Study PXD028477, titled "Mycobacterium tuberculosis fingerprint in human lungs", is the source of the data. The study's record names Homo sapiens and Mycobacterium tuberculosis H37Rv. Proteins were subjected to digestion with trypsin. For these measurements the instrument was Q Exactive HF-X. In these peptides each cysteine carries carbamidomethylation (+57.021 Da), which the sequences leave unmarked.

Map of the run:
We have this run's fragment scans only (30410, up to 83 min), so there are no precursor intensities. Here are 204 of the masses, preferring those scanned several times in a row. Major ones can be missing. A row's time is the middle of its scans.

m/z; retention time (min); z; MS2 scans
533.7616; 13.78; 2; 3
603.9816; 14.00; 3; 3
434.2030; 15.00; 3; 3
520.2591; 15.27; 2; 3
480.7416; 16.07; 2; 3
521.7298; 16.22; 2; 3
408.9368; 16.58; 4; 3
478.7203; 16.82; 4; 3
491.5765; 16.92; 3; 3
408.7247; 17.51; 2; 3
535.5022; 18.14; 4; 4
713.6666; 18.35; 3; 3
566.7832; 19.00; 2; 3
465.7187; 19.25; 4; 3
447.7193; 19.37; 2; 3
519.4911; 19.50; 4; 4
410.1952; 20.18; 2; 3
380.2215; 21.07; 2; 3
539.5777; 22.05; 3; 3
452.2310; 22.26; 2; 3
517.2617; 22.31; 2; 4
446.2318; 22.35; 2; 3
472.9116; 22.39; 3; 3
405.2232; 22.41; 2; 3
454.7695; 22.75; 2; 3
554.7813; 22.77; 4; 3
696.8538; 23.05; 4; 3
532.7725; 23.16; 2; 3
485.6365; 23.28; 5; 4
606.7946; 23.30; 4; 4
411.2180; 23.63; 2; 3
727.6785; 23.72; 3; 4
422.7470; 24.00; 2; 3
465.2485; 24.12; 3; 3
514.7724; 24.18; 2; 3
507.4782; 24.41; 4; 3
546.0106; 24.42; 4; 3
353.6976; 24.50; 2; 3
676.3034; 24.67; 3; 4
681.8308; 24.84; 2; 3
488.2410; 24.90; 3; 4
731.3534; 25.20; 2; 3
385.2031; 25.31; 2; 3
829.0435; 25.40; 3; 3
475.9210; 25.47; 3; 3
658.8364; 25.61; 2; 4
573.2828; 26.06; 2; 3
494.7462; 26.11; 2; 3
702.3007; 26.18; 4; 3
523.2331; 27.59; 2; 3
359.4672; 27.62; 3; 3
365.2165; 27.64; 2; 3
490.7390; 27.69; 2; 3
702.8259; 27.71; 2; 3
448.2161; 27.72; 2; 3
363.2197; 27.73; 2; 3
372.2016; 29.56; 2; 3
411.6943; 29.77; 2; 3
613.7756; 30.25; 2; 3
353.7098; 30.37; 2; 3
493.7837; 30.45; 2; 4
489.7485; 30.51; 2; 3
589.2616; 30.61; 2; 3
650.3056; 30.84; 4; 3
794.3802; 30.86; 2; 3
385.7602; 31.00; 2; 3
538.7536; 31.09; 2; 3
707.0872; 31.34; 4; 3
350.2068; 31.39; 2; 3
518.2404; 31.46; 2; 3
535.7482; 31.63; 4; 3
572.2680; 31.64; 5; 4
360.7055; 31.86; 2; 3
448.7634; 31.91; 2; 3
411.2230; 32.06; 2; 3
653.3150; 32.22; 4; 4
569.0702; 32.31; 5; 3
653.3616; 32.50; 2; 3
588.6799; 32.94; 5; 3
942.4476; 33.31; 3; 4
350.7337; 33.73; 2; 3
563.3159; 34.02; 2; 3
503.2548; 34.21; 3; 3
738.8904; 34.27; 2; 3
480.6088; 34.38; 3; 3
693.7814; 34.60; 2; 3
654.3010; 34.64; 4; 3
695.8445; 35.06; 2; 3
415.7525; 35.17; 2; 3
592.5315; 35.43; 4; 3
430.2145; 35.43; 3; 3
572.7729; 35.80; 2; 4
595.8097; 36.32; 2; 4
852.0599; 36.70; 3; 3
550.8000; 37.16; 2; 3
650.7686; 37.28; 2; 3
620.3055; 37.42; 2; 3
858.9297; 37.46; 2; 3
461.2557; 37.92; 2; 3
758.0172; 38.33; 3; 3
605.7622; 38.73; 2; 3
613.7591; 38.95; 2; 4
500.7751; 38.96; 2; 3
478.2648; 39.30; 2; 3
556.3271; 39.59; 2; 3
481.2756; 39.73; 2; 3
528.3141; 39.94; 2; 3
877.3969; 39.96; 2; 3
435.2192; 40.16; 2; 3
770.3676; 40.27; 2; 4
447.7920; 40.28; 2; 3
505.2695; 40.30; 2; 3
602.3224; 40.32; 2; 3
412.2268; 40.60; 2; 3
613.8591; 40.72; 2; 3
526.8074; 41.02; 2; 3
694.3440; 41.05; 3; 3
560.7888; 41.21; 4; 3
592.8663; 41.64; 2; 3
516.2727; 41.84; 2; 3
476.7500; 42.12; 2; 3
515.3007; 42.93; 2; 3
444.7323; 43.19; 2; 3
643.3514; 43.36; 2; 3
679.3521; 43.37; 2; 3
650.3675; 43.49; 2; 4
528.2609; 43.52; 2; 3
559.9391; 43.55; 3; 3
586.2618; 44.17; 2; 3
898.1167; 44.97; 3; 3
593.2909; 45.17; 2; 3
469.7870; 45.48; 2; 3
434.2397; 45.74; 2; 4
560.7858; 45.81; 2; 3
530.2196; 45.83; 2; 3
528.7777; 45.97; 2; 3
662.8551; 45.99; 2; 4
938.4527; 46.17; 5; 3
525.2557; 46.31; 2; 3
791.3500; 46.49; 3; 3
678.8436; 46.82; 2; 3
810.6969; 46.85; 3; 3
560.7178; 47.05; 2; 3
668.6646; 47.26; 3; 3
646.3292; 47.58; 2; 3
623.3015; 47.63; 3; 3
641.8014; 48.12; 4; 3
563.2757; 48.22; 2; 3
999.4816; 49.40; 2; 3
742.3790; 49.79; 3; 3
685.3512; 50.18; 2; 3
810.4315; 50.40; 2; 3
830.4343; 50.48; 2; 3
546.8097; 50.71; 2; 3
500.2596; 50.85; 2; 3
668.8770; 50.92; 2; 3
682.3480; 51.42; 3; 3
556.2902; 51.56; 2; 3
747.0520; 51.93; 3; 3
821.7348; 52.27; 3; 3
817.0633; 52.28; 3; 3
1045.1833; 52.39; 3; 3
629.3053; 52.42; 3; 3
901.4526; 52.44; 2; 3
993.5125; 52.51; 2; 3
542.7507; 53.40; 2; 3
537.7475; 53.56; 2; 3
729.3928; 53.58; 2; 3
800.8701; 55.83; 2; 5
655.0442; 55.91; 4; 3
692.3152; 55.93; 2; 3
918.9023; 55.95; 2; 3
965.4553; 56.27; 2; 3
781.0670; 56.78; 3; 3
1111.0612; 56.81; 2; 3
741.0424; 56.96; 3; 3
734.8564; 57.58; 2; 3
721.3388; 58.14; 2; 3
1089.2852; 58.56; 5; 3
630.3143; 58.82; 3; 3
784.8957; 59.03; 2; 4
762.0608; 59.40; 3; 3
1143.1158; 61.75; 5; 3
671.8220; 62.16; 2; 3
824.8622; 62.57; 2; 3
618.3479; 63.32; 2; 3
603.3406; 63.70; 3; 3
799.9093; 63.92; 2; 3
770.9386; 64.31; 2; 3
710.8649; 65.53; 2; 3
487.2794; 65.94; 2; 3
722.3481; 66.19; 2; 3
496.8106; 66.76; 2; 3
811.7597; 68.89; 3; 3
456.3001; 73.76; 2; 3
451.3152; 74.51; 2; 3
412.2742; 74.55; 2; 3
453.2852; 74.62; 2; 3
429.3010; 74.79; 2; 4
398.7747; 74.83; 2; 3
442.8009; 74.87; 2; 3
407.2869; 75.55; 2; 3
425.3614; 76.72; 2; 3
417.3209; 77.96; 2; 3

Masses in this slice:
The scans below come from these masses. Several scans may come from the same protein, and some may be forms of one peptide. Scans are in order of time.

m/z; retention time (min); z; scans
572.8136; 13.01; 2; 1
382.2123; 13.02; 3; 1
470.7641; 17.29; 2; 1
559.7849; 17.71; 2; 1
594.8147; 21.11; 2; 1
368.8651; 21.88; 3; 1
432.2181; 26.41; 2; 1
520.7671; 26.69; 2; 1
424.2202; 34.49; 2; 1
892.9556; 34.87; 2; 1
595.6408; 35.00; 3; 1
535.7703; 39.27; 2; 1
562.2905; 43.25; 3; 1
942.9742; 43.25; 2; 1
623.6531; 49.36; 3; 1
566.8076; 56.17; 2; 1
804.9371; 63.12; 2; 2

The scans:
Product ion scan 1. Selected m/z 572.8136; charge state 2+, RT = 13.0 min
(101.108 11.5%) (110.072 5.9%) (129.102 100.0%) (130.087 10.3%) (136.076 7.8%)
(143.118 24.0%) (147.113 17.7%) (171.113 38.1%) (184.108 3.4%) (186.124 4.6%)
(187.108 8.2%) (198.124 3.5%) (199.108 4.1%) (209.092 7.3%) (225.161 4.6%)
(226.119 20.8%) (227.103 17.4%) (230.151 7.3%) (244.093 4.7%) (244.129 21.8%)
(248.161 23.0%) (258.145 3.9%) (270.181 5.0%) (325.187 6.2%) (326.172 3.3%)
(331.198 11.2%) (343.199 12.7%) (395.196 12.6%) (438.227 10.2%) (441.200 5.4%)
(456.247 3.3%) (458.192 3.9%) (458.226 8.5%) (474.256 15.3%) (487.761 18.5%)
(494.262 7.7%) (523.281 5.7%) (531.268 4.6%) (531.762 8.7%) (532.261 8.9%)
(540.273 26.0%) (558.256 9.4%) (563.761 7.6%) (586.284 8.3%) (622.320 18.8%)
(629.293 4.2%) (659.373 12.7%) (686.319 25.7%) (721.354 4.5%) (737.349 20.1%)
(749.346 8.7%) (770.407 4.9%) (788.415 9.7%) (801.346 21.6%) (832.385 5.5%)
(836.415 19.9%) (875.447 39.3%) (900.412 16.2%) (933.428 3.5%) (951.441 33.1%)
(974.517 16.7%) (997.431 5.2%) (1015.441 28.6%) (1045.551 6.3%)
Plausible peptides:
1. VAVSEGKPTEK (0.99)
Fragment ions: {"y1": 147.113, "y4": 474.256, "y6": 659.373, "y7": 788.415, "y8": 875.447, "y8(2+)": 438.227, "y9": 974.517, "y9(2+)": 487.761, "y10": 1045.551, "y10(2+)": 523.281, "b2": 171.113, "b3": 270.181, "y1-H2O": 129.102, "y1-NH3": 130.087, "y2-H2O": 258.145, "y4-H2O": 456.247, "y7-H2O": 770.407, "a2": 143.118, "immonium K": 101.108}

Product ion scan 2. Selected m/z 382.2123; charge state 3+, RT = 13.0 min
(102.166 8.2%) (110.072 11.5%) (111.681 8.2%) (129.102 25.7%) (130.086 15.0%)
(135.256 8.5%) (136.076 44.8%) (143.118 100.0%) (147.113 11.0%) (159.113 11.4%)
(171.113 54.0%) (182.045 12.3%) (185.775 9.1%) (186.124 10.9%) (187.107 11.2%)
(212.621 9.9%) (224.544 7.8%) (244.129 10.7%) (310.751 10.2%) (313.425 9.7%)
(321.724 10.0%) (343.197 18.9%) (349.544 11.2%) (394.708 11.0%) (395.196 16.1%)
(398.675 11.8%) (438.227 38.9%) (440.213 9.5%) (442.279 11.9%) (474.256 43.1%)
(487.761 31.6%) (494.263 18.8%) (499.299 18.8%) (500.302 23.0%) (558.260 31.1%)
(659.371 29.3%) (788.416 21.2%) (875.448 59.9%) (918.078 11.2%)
The same neutral mass as scan 1, at another charge and at about the same time. Recurring here: that scan's b2, y1, y4, y6, y7, y8, y8(2+) and y9(2+).
Plausible peptides:
1. VAVSEGKPTEK (0.99)
Fragment ions: {"y1": 147.113, "y4": 474.256, "y6": 659.371, "y7": 788.416, "y7(2+)": 394.708, "y8": 875.448, "y8(2+)": 438.227, "y9(2+)": 487.761, "b2": 171.113, "y1-H2O": 129.102, "y1-NH3": 130.086, "a2": 143.118, "VS-CO internal": 159.113, "GK internal": 186.124, "VS internal": 187.107}

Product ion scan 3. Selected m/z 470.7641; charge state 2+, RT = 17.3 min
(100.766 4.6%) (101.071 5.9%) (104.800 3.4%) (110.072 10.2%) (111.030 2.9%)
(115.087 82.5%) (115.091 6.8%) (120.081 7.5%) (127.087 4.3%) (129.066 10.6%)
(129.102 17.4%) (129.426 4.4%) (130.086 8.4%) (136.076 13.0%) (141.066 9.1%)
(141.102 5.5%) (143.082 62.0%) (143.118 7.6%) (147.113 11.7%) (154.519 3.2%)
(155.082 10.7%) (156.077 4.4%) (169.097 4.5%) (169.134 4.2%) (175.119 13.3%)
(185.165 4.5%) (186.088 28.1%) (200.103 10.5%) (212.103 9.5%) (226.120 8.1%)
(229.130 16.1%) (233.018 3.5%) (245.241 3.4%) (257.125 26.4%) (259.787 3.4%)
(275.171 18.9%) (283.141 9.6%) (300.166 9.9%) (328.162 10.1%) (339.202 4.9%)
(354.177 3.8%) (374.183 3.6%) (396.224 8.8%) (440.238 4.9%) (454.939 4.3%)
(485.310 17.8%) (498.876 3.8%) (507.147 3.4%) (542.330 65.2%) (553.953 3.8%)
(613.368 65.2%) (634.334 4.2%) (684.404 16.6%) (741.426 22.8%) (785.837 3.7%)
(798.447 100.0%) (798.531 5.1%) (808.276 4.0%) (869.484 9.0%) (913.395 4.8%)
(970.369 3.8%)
Plausible peptides:
1. AAGGAAGPLGAK (0.99)
Fragment ions: {"y1": 147.113, "y3": 275.171, "y5": 485.310, "y6": 542.330, "y7": 613.368, "y8": 684.404, "y9": 741.426, "y10": 798.447, "y11": 869.484, "b2": 143.082, "b3": 200.103, "b4": 257.125, "b5": 328.162, "y1-H2O": 129.102, "y1-NH3": 130.086, "a2": 115.087, "a4": 229.130, "a5": 300.166, "AG-CO internal": 101.071, "GP-CO internal": 127.087, "AG internal": 129.066, "GP internal": 155.082, "AGG internal": 186.088, "AGP internal": 226.120, "AGPL internal": 339.202}

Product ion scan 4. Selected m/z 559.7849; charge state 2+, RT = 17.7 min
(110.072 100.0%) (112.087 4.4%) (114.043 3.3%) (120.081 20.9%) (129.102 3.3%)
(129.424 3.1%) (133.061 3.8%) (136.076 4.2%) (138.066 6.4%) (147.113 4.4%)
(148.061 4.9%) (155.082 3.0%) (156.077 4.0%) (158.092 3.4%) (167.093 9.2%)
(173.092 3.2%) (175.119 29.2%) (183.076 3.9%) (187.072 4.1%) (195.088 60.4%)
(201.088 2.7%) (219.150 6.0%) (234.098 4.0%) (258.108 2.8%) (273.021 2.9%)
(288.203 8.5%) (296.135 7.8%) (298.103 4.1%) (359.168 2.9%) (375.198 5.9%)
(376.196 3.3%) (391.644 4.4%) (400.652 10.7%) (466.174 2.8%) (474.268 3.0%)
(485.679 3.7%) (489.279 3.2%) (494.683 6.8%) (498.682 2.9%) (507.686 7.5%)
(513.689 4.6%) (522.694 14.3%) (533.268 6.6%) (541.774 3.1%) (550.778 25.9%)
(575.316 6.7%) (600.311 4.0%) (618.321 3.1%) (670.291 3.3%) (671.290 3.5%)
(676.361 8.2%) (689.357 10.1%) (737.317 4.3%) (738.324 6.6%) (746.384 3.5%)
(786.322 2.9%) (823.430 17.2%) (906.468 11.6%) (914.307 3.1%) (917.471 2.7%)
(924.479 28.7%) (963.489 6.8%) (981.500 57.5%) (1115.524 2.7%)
Plausible peptides:
1. HGTFTTVAER (0.99)
Fragment ions: {"y1": 175.119, "y3": 375.198, "y4": 474.268, "y5": 575.316, "y6": 676.361, "y7": 823.430, "y8": 924.479, "y9": 981.500, "b2": 195.088, "b3": 296.135, "y1-NH3": 158.092, "y8-H2O": 906.468, "y9-H2O": 963.489, "a2": 167.093, "prec-H2O(2+)": 550.778, "AE-CO internal": 173.092, "AE-H2O internal": 183.076, "AE internal": 201.088, "immonium H": 110.072, "immonium R-NH3": 112.087, "immonium F": 120.081}

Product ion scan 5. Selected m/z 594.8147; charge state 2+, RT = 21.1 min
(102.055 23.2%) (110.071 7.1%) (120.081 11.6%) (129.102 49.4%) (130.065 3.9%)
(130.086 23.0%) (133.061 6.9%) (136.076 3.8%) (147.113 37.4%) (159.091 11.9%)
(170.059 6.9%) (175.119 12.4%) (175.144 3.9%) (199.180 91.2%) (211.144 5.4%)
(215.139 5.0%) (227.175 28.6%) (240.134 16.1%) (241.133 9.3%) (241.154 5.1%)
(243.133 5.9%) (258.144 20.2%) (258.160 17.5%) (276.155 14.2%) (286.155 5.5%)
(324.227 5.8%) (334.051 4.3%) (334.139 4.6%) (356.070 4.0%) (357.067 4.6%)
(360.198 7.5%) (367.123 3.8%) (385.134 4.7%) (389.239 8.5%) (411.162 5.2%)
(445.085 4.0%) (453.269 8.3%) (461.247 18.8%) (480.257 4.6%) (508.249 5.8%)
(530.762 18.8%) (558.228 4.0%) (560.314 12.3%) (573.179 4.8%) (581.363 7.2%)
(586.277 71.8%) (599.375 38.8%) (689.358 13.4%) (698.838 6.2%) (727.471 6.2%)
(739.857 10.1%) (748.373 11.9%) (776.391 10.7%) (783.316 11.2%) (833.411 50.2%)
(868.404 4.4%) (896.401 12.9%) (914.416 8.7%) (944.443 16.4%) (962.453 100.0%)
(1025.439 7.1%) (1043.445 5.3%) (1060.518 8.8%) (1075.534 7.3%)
Plausible peptides:
1. LIEGSEVTGQR (0.99)
Fragment ions: {"y1": 175.119, "y3": 360.198, "y4": 461.247, "y5": 560.314, "y6": 689.358, "y7": 776.391, "y8": 833.411, "y9": 962.453, "y10": 1075.534, "b2": 227.175, "y9-H2O": 944.443, "a2": 199.180, "VTG-H2O internal": 240.134, "VTG internal": 258.144, "immonium E": 102.055}

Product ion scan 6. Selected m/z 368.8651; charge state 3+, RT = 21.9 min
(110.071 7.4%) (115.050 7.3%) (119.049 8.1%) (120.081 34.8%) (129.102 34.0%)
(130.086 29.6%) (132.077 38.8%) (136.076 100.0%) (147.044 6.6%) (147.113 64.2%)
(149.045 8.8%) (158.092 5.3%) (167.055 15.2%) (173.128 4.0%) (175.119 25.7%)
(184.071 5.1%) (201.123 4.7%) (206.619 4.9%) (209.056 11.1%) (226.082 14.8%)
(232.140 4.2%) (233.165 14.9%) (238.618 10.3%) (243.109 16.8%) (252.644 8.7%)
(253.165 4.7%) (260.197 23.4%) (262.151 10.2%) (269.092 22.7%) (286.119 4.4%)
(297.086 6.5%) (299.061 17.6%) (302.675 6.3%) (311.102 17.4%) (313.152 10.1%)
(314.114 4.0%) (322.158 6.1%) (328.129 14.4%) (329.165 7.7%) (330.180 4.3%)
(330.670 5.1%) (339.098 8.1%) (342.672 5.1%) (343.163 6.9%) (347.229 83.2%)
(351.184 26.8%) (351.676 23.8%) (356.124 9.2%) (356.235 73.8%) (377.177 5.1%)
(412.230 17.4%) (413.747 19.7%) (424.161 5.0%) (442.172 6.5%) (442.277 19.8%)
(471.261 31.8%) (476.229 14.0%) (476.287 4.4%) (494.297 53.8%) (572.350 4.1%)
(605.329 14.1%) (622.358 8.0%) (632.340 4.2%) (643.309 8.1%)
Plausible peptides:
1. YDDLRPGLR (0.99)
Fragment ions: {"y1": 175.119, "y4": 442.277, "y6(2+)": 356.235, "y7(2+)": 413.747, "y8(2+)": 471.261, "y1-NH3": 158.092, "immonium Y": 136.076}

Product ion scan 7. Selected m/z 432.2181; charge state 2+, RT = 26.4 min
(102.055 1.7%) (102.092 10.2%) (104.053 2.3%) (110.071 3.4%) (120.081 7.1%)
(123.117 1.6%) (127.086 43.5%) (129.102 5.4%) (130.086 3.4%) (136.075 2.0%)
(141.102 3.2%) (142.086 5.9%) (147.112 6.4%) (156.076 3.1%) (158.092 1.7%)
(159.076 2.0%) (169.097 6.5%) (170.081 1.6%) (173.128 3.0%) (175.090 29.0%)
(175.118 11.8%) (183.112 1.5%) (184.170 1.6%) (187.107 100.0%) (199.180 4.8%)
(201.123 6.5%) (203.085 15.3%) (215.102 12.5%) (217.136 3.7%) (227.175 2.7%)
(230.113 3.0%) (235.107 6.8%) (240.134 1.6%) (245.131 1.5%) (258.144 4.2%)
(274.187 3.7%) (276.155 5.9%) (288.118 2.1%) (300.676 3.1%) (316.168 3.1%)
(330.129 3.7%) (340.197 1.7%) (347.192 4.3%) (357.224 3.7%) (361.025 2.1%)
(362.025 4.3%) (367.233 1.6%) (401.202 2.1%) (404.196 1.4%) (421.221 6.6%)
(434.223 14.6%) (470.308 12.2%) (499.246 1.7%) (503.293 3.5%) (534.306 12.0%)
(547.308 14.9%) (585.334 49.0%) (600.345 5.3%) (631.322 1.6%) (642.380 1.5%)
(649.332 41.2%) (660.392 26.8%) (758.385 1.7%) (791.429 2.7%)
Plausible peptides:
1. DVDIM[Oxidation]VR (0.99)
Fragment ions: {"y1": 175.118, "y2": 274.187, "y3": 421.221, "y4": 534.306, "y5": 649.332, "b2": 215.102, "b3": 330.129, "y1-NH3": 158.092, "y3-CH4SO": 357.224, "y3-NH3": 404.196, "y4-CH4SO": 470.308, "y5-CH4SO": 585.334, "y5-H2O": 631.322, "y5-H2O(2+)": 316.168, "a2": 187.107, "immonium M": 104.053}
Further peaks fit a co-eluting peptide: AMLLSAEK [z=2] - y1 147.112, b2 203.085, y2 276.155, y3 347.192, y4 434.223, y5 547.308, y6 660.392, y7 791.429

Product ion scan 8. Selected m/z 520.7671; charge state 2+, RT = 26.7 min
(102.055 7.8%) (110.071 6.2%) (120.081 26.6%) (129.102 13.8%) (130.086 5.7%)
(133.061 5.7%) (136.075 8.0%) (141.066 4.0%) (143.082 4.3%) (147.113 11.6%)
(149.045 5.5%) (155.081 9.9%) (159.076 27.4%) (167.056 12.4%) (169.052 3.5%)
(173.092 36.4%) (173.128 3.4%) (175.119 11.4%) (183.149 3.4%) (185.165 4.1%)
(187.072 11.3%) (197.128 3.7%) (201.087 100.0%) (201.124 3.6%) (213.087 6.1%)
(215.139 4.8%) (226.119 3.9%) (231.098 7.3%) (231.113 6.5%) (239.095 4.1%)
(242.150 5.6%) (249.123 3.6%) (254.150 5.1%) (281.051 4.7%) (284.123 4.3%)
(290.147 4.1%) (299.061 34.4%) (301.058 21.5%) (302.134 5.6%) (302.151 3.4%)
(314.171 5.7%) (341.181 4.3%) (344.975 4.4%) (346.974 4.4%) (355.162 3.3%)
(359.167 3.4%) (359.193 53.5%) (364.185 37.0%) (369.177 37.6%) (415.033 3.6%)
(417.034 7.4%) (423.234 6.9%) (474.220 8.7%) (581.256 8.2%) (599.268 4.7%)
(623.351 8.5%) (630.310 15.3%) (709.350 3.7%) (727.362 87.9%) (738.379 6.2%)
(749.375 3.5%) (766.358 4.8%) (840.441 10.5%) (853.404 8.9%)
Plausible peptides:
1. AELPGVDPDK (0.99)
Fragment ions: {"y1": 147.113, "y3": 359.193, "y4": 474.220, "y6": 630.310, "y7": 727.362, "y7(2+)": 364.185, "y8": 840.441, "b2": 201.087, "b3": 314.171, "y1-H2O": 129.102, "y1-NH3": 130.086, "y3-H2O": 341.181, "y7-H2O": 709.350, "a2": 173.092, "PG internal": 155.081, "DP internal": 213.087, "PGV internal": 254.150, "PGVD internal": 369.177, "PGVDPD internal": 581.256, "immonium E": 102.055}

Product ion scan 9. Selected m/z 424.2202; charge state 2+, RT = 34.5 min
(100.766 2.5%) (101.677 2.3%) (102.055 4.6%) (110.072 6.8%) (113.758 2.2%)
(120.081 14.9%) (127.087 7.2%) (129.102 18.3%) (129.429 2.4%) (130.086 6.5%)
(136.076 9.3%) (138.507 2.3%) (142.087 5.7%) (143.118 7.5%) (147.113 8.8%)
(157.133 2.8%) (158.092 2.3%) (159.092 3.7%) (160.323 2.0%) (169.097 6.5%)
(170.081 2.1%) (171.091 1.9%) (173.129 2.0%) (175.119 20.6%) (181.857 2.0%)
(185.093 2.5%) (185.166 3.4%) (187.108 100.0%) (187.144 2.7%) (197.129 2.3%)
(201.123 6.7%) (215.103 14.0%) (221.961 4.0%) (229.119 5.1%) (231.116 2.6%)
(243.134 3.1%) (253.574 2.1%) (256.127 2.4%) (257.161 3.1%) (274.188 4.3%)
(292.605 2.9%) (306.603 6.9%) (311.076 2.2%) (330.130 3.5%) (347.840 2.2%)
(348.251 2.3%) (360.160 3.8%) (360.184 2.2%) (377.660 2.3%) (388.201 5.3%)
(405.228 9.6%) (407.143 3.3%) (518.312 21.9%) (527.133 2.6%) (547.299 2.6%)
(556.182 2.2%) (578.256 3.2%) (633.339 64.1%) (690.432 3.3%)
Compared with scan 7, the neutral mass is about 16.00 Da lighter. Shared peaks include that scan's b2, b3, y1 and y2. Moved by the same mass: that scan's y3 to 405.228, y4 to 518.312, y5 to 633.339.
Plausible peptides:
1. DVDIMVR (0.98)
Fragment ions: {"y1": 175.119, "y2": 274.188, "y3": 405.228, "y4": 518.312, "y5": 633.339, "b2": 215.103, "b3": 330.130, "y1-NH3": 158.092, "y2-NH3": 257.161, "y3-NH3": 388.201, "a2": 187.108, "DI-CO internal": 201.123, "DI internal": 229.119, "MV internal": 231.116, "DIM internal": 360.160}

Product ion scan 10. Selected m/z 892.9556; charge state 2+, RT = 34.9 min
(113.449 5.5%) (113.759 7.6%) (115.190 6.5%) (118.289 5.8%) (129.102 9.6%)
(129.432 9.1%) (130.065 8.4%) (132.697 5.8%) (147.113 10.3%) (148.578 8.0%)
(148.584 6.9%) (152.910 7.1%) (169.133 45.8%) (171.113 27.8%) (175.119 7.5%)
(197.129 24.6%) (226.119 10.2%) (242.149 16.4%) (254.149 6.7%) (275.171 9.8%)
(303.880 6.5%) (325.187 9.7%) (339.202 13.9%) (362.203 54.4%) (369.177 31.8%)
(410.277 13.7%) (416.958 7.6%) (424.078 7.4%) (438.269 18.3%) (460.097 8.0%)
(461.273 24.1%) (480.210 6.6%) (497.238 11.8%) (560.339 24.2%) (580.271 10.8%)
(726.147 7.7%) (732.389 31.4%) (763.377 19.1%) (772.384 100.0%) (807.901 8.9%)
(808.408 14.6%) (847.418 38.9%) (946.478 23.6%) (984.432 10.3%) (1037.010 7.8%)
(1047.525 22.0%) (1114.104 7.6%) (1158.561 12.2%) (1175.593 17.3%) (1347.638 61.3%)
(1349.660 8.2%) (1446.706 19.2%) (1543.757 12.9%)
Plausible peptides:
1. LGAPVGDQTVDGDVVSQK (0.99)
Fragment ions: {"y1": 147.113, "y2": 275.171, "y3": 362.203, "y4": 461.273, "y5": 560.339, "y7": 732.389, "y8": 847.418, "y9": 946.478, "y10": 1047.525, "y11": 1175.593, "y13": 1347.638, "y14": 1446.706, "y15": 1543.757, "y15(2+)": 772.384, "y16(2+)": 807.901, "b2": 171.113, "b3": 242.149, "b4": 339.202, "b5": 438.269, "y1-H2O": 129.102, "y11-NH3": 1158.561, "y15-H2O(2+)": 763.377, "a5": 410.277, "PV-CO internal": 169.133, "PV internal": 197.129, "GAP internal": 226.119, "PVG internal": 254.149, "GAPV internal": 325.187, "PVGD internal": 369.177, "PVGDQ internal": 497.238, "y16(2+) M+1": 808.408}

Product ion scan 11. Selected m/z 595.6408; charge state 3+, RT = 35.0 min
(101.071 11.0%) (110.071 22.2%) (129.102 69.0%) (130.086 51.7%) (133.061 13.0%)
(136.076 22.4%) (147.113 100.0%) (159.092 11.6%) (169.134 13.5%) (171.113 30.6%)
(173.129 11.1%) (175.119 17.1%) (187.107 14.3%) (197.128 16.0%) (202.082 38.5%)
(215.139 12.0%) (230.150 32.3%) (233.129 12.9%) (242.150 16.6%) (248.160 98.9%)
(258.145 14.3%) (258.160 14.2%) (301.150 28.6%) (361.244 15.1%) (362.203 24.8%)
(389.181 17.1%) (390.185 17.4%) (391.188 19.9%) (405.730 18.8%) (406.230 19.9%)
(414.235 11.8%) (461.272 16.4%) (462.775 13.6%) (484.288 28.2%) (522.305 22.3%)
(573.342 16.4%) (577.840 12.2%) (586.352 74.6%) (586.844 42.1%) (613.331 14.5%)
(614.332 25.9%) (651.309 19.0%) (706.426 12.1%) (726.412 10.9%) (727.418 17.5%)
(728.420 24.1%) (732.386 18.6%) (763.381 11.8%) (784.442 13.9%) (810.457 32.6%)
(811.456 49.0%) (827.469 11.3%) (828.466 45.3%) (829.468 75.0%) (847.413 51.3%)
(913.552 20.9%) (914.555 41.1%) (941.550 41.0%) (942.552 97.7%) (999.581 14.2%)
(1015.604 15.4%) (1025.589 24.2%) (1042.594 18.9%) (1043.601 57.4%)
Same neutral mass as scan 10, at another charge and at about the same time. The peaks in common include scan 10's b2, b3, y1, y3, y4, y7 and y8.
Plausible peptides:
1. LGAPVGDQTVDGDVVSQK (0.90)
Fragment ions: {"y1": 147.113, "y3": 362.203, "y4": 461.272, "y7": 732.386, "y8": 847.413, "b2": 171.113, "b3": 242.150, "y1-H2O": 129.102, "y1-NH3": 130.086, "y2-NH3": 258.145, "y15-H2O(2+)": 763.381, "immonium Q": 101.071}

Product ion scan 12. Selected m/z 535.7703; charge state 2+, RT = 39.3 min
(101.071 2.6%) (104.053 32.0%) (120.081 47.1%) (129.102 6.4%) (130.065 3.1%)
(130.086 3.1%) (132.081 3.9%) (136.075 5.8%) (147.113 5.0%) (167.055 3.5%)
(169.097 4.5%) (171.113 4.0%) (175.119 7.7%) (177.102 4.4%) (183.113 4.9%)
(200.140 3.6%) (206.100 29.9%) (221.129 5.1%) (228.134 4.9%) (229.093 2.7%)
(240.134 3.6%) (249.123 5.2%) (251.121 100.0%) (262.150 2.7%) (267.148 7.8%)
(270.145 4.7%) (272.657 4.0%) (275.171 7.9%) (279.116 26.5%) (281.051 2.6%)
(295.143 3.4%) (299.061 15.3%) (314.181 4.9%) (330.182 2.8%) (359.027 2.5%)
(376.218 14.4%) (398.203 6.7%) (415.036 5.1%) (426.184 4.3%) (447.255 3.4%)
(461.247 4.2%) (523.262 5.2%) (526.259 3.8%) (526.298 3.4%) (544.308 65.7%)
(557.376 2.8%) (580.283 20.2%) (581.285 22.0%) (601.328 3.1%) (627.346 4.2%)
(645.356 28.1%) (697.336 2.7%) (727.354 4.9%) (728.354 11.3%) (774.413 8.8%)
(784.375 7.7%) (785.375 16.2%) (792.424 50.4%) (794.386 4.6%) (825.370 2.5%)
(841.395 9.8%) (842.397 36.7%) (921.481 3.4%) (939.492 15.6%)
Plausible peptides:
1. MFFTPATGAK (0.99)
Fragment ions: {"y1": 147.113, "y3": 275.171, "y4": 376.218, "y5": 447.255, "y6": 544.308, "y6(2+)": 272.657, "y7": 645.356, "y8": 792.424, "y9": 939.492, "b2": 279.116, "b3": 426.184, "y1-H2O": 129.102, "y1-NH3": 130.086, "y2-H2O": 200.140, "y6-H2O": 526.298, "y7-H2O": 627.346, "y8-H2O": 774.413, "y9-H2O": 921.481, "y9-H2O(2+)": 461.247, "a2": 251.121, "PA internal": 169.097, "FT-CO internal": 221.129, "FT internal": 249.123, "FF-CO internal": 267.148, "TPA internal": 270.145, "FF internal": 295.143, "PATGA internal": 398.203, "immonium M": 104.053, "immonium F": 120.081}

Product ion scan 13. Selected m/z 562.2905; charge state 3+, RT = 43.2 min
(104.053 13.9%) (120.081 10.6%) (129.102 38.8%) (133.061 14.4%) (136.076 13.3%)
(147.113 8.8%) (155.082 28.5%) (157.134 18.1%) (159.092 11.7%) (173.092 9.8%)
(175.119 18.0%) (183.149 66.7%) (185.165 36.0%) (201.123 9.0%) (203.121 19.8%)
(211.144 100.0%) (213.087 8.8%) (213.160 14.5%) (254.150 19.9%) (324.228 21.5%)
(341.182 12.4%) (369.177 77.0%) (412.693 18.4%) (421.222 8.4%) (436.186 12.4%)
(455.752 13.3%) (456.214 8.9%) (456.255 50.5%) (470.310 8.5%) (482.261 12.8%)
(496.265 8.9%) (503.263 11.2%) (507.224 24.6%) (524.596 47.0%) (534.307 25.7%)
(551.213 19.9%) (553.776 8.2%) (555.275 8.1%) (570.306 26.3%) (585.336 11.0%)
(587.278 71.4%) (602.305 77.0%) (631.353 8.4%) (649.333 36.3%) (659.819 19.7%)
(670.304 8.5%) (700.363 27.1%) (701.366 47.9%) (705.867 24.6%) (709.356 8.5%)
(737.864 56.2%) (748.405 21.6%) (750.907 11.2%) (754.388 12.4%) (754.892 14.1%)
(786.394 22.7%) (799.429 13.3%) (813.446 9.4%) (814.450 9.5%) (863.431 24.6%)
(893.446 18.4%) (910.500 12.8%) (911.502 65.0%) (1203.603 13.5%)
Against scan 7, the neutral mass is about 821.43 Da heavier. Shared peaks include that scan's y1, y3, y4 and y5.
Plausible peptides:
1. LPGVDPDKDVDIM[Oxidation]VR (0.99)
Fragment ions: {"y1": 175.119, "y3": 421.222, "y4": 534.307, "y5": 649.333, "y6": 748.405, "y7": 863.431, "y8(2+)": 496.265, "y9(2+)": 553.776, "y10": 1203.603, "y10(2+)": 602.305, "y11(2+)": 659.819, "y12(2+)": 709.356, "y13(2+)": 737.864, "y14(2+)": 786.394, "y14(3+)": 524.596, "b2": 211.144, "b5": 482.261, "y4-CH4SO": 470.310, "y5-CH4SO": 585.336, "y7-CH4SO": 799.429, "y10-CH4SO(2+)": 570.306, "y13-CH4SO(2+)": 705.867, "y14-CH4SO(2+)": 754.388, "a2": 183.149, "PGV internal": 254.150, "PDK internal": 341.182, "PGVD internal": 369.177, "PDKDV internal": 555.275, "PDKDVD internal": 670.304, "immonium M": 104.053, "y14-CH4SO(2+) M+1": 754.892}

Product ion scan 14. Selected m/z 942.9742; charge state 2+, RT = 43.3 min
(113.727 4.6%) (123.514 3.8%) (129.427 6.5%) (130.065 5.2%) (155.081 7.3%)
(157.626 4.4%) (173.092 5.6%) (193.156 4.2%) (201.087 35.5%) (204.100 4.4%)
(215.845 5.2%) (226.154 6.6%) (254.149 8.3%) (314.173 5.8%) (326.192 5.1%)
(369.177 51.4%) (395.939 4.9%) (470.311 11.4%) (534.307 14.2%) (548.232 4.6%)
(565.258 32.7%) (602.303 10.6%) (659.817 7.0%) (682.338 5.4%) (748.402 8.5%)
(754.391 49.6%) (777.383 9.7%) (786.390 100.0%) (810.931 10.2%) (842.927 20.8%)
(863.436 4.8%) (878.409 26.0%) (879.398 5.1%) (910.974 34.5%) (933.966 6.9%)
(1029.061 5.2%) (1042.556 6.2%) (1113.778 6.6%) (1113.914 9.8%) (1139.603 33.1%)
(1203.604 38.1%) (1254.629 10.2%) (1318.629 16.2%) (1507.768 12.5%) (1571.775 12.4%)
Compared with scan 13, this peptide measures about 200.08 Da heavier. Shared peaks include scan 13's y4, y6, y7, y10, y10(2+), y11(2+) and y14(2+). Moved by the same mass: that scan's b5 to 682.338 (b7 here).
Plausible peptides:
1. AELPGVDPDKDVDIM[Oxidation]VR (0.90)
Fragment ions: {"y4": 534.307, "y6": 748.402, "y7": 863.436, "y10": 1203.604, "y10(2+)": 602.303, "y11": 1318.629, "y11(2+)": 659.817, "y14": 1571.775, "y14(2+)": 786.390, "y15(2+)": 842.927, "b2": 201.087, "b3": 314.173, "b7": 682.338, "y4-CH4SO": 470.311, "y9-CH4SO": 1042.556, "y10-CH4SO": 1139.603, "y11-CH4SO": 1254.629, "y14-CH4SO": 1507.768, "y14-CH4SO(2+)": 754.391, "y14-H2O(2+)": 777.383, "y15-CH4SO(2+)": 810.931, "a2": 173.092, "prec-CH4SO(2+)": 910.974, "prec-H2O(2+)": 933.966, "PG internal": 155.081, "PGV internal": 254.149, "PGVD internal": 369.177}

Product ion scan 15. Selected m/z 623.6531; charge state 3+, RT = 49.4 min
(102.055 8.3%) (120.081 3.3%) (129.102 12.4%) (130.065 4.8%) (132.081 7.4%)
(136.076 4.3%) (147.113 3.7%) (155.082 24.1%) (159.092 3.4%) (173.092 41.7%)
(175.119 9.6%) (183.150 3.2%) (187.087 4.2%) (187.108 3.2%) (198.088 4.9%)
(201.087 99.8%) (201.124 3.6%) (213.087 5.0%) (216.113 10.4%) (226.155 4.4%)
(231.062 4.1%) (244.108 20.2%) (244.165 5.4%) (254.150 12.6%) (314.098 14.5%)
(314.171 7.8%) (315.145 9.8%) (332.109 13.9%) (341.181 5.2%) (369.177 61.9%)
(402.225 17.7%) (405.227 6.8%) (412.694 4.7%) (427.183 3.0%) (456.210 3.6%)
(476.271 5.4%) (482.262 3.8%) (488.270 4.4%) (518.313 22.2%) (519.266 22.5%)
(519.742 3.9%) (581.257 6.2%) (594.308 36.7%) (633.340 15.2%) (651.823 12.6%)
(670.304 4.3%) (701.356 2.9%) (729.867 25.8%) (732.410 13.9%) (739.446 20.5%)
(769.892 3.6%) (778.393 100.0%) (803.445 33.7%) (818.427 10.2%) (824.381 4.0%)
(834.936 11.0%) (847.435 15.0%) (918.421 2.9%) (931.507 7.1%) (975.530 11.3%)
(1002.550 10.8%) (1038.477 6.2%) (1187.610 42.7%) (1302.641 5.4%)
Against scan 14, this peptide measures about 16.00 Da lighter. Shared peaks include scan 14's b2 and b3. Shifted by that mass, divided by the ion's charge: scan 14's y4 to 518.313, y6 to 732.410, y7 to 847.435, y10 to 1187.610, y10(2+) to 594.308.
Plausible peptides:
1. AELPGVDPDKDVDIMVR (0.99)
Fragment ions: {"y1": 175.119, "y3": 405.227, "y4": 518.313, "y5": 633.340, "y6": 732.410, "y7": 847.435, "y8": 975.530, "y8(2+)": 488.270, "y10": 1187.610, "y10(2+)": 594.308, "y11": 1302.641, "y11(2+)": 651.823, "y12(2+)": 701.356, "y13(2+)": 729.867, "y14(2+)": 778.393, "y14(3+)": 519.266, "y15(2+)": 834.936, "b2": 201.087, "b3": 314.171, "a2": 173.092, "PG internal": 155.082, "DP internal": 213.087, "PGV internal": 254.150, "PDK internal": 341.181, "PGVD internal": 369.177, "VDPD internal": 427.183, "DPDK internal": 456.210, "PGVDPD internal": 581.257, "PDKDVD internal": 670.304, "immonium E": 102.055}

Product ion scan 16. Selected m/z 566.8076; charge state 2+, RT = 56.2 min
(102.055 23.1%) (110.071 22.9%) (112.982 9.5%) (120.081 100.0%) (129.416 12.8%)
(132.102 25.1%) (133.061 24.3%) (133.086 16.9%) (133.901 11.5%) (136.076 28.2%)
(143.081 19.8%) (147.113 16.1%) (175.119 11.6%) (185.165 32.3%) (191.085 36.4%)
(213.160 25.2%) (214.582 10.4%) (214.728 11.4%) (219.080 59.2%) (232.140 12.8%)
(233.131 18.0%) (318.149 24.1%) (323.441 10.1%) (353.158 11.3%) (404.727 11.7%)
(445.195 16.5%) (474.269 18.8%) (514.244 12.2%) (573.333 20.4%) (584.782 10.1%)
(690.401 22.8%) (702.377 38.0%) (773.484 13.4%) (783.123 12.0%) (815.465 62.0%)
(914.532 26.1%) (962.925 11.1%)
Plausible peptides:
1. SMVLEVLEGR (0.99)
Fragment ions: {"y1": 175.119, "y2": 232.140, "y4": 474.269, "y5": 573.333, "y6": 702.377, "y7": 815.465, "y8": 914.532, "b2": 219.080, "b3": 318.149, "a2": 191.085, "immonium E": 102.055}

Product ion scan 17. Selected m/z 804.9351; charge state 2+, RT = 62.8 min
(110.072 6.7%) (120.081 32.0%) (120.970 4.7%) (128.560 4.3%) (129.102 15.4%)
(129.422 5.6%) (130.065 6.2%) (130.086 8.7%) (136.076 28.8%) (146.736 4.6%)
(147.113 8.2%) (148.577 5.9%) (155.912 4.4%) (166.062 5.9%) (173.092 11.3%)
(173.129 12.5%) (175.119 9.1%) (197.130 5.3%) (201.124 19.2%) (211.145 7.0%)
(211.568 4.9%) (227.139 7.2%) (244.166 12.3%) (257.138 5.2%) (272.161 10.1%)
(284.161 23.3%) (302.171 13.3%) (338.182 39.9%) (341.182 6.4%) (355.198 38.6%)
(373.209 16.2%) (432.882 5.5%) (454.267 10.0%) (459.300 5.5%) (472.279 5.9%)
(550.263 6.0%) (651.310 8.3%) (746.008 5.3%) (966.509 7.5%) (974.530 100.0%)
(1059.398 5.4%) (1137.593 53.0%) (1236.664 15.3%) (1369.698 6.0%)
Plausible peptides:
1. SLTAVYPLLTPDYR (0.99)
Fragment ions: {"y1": 175.119, "y2": 338.182, "y4": 550.263, "y5": 651.310, "y8": 974.530, "y9": 1137.593, "y10": 1236.664, "b2": 201.124, "b3": 302.171, "b4": 373.209, "b5": 472.279, "b3-H2O": 284.161, "b4-H2O": 355.198, "b5-H2O": 454.267, "a2": 173.129, "TA internal": 173.092, "PL internal": 211.145, "TAV internal": 272.161, "immonium Y": 136.076}

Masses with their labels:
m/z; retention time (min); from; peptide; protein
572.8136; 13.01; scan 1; VAVSEGKPTEK; hspX
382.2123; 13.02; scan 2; VAVSEGKPTEK; hspX
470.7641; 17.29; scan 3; AAGGAAGPLGAK; Possible conserved transmembrane alanine and glycine rich protein (I6XF52)
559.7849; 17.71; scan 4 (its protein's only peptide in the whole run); HGTFTTVAER; patA (rests on one peptide)
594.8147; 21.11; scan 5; LIEGSEVTGQR; pyrE
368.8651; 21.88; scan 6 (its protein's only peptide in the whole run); YDDLRPGLR; ahpD (rests on one peptide)
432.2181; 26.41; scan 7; DVDIM[Oxidation]VR; hspX
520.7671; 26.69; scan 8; AELPGVDPDK; hspX
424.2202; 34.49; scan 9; DVDIMVR; hspX
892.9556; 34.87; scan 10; LGAPVGDQTVDGDVVSQK; Possible conserved transmembrane alanine and glycine rich protein (I6XF52)
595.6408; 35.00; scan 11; LGAPVGDQTVDGDVVSQK; Possible conserved transmembrane alanine and glycine rich protein (I6XF52)
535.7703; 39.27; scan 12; MFFTPATGAK; Possible conserved transmembrane alanine and glycine rich protein (I6XF52)
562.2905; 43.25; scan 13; LPGVDPDKDVDIM[Oxidation]VR; hspX
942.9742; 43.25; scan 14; AELPGVDPDKDVDIM[Oxidation]VR; hspX
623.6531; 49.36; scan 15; AELPGVDPDKDVDIMVR; hspX
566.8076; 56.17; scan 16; SMVLEVLEGR; sdhA
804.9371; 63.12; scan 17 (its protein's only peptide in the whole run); SLTAVYPLLTPDYR; Conserved hypothetical Mce associated protein (I6YGA5) (rests on one peptide)

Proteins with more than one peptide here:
- Scans 1, 2, 7, 8, 9, 13, 14 and 15: 5 peptides of Alpha-crystallin (hspX, P9WMK1). These scans cover residues 55-71 and 126-136 of its 144 residues.
- Scans 3, 10, 11 and 12: 3 peptides of Possible conserved transmembrane alanine and glycine rich protein (Rv2721c, I6XF52). These scans cover residues 82-91, 232-243 and 352-369 of its 699 residues.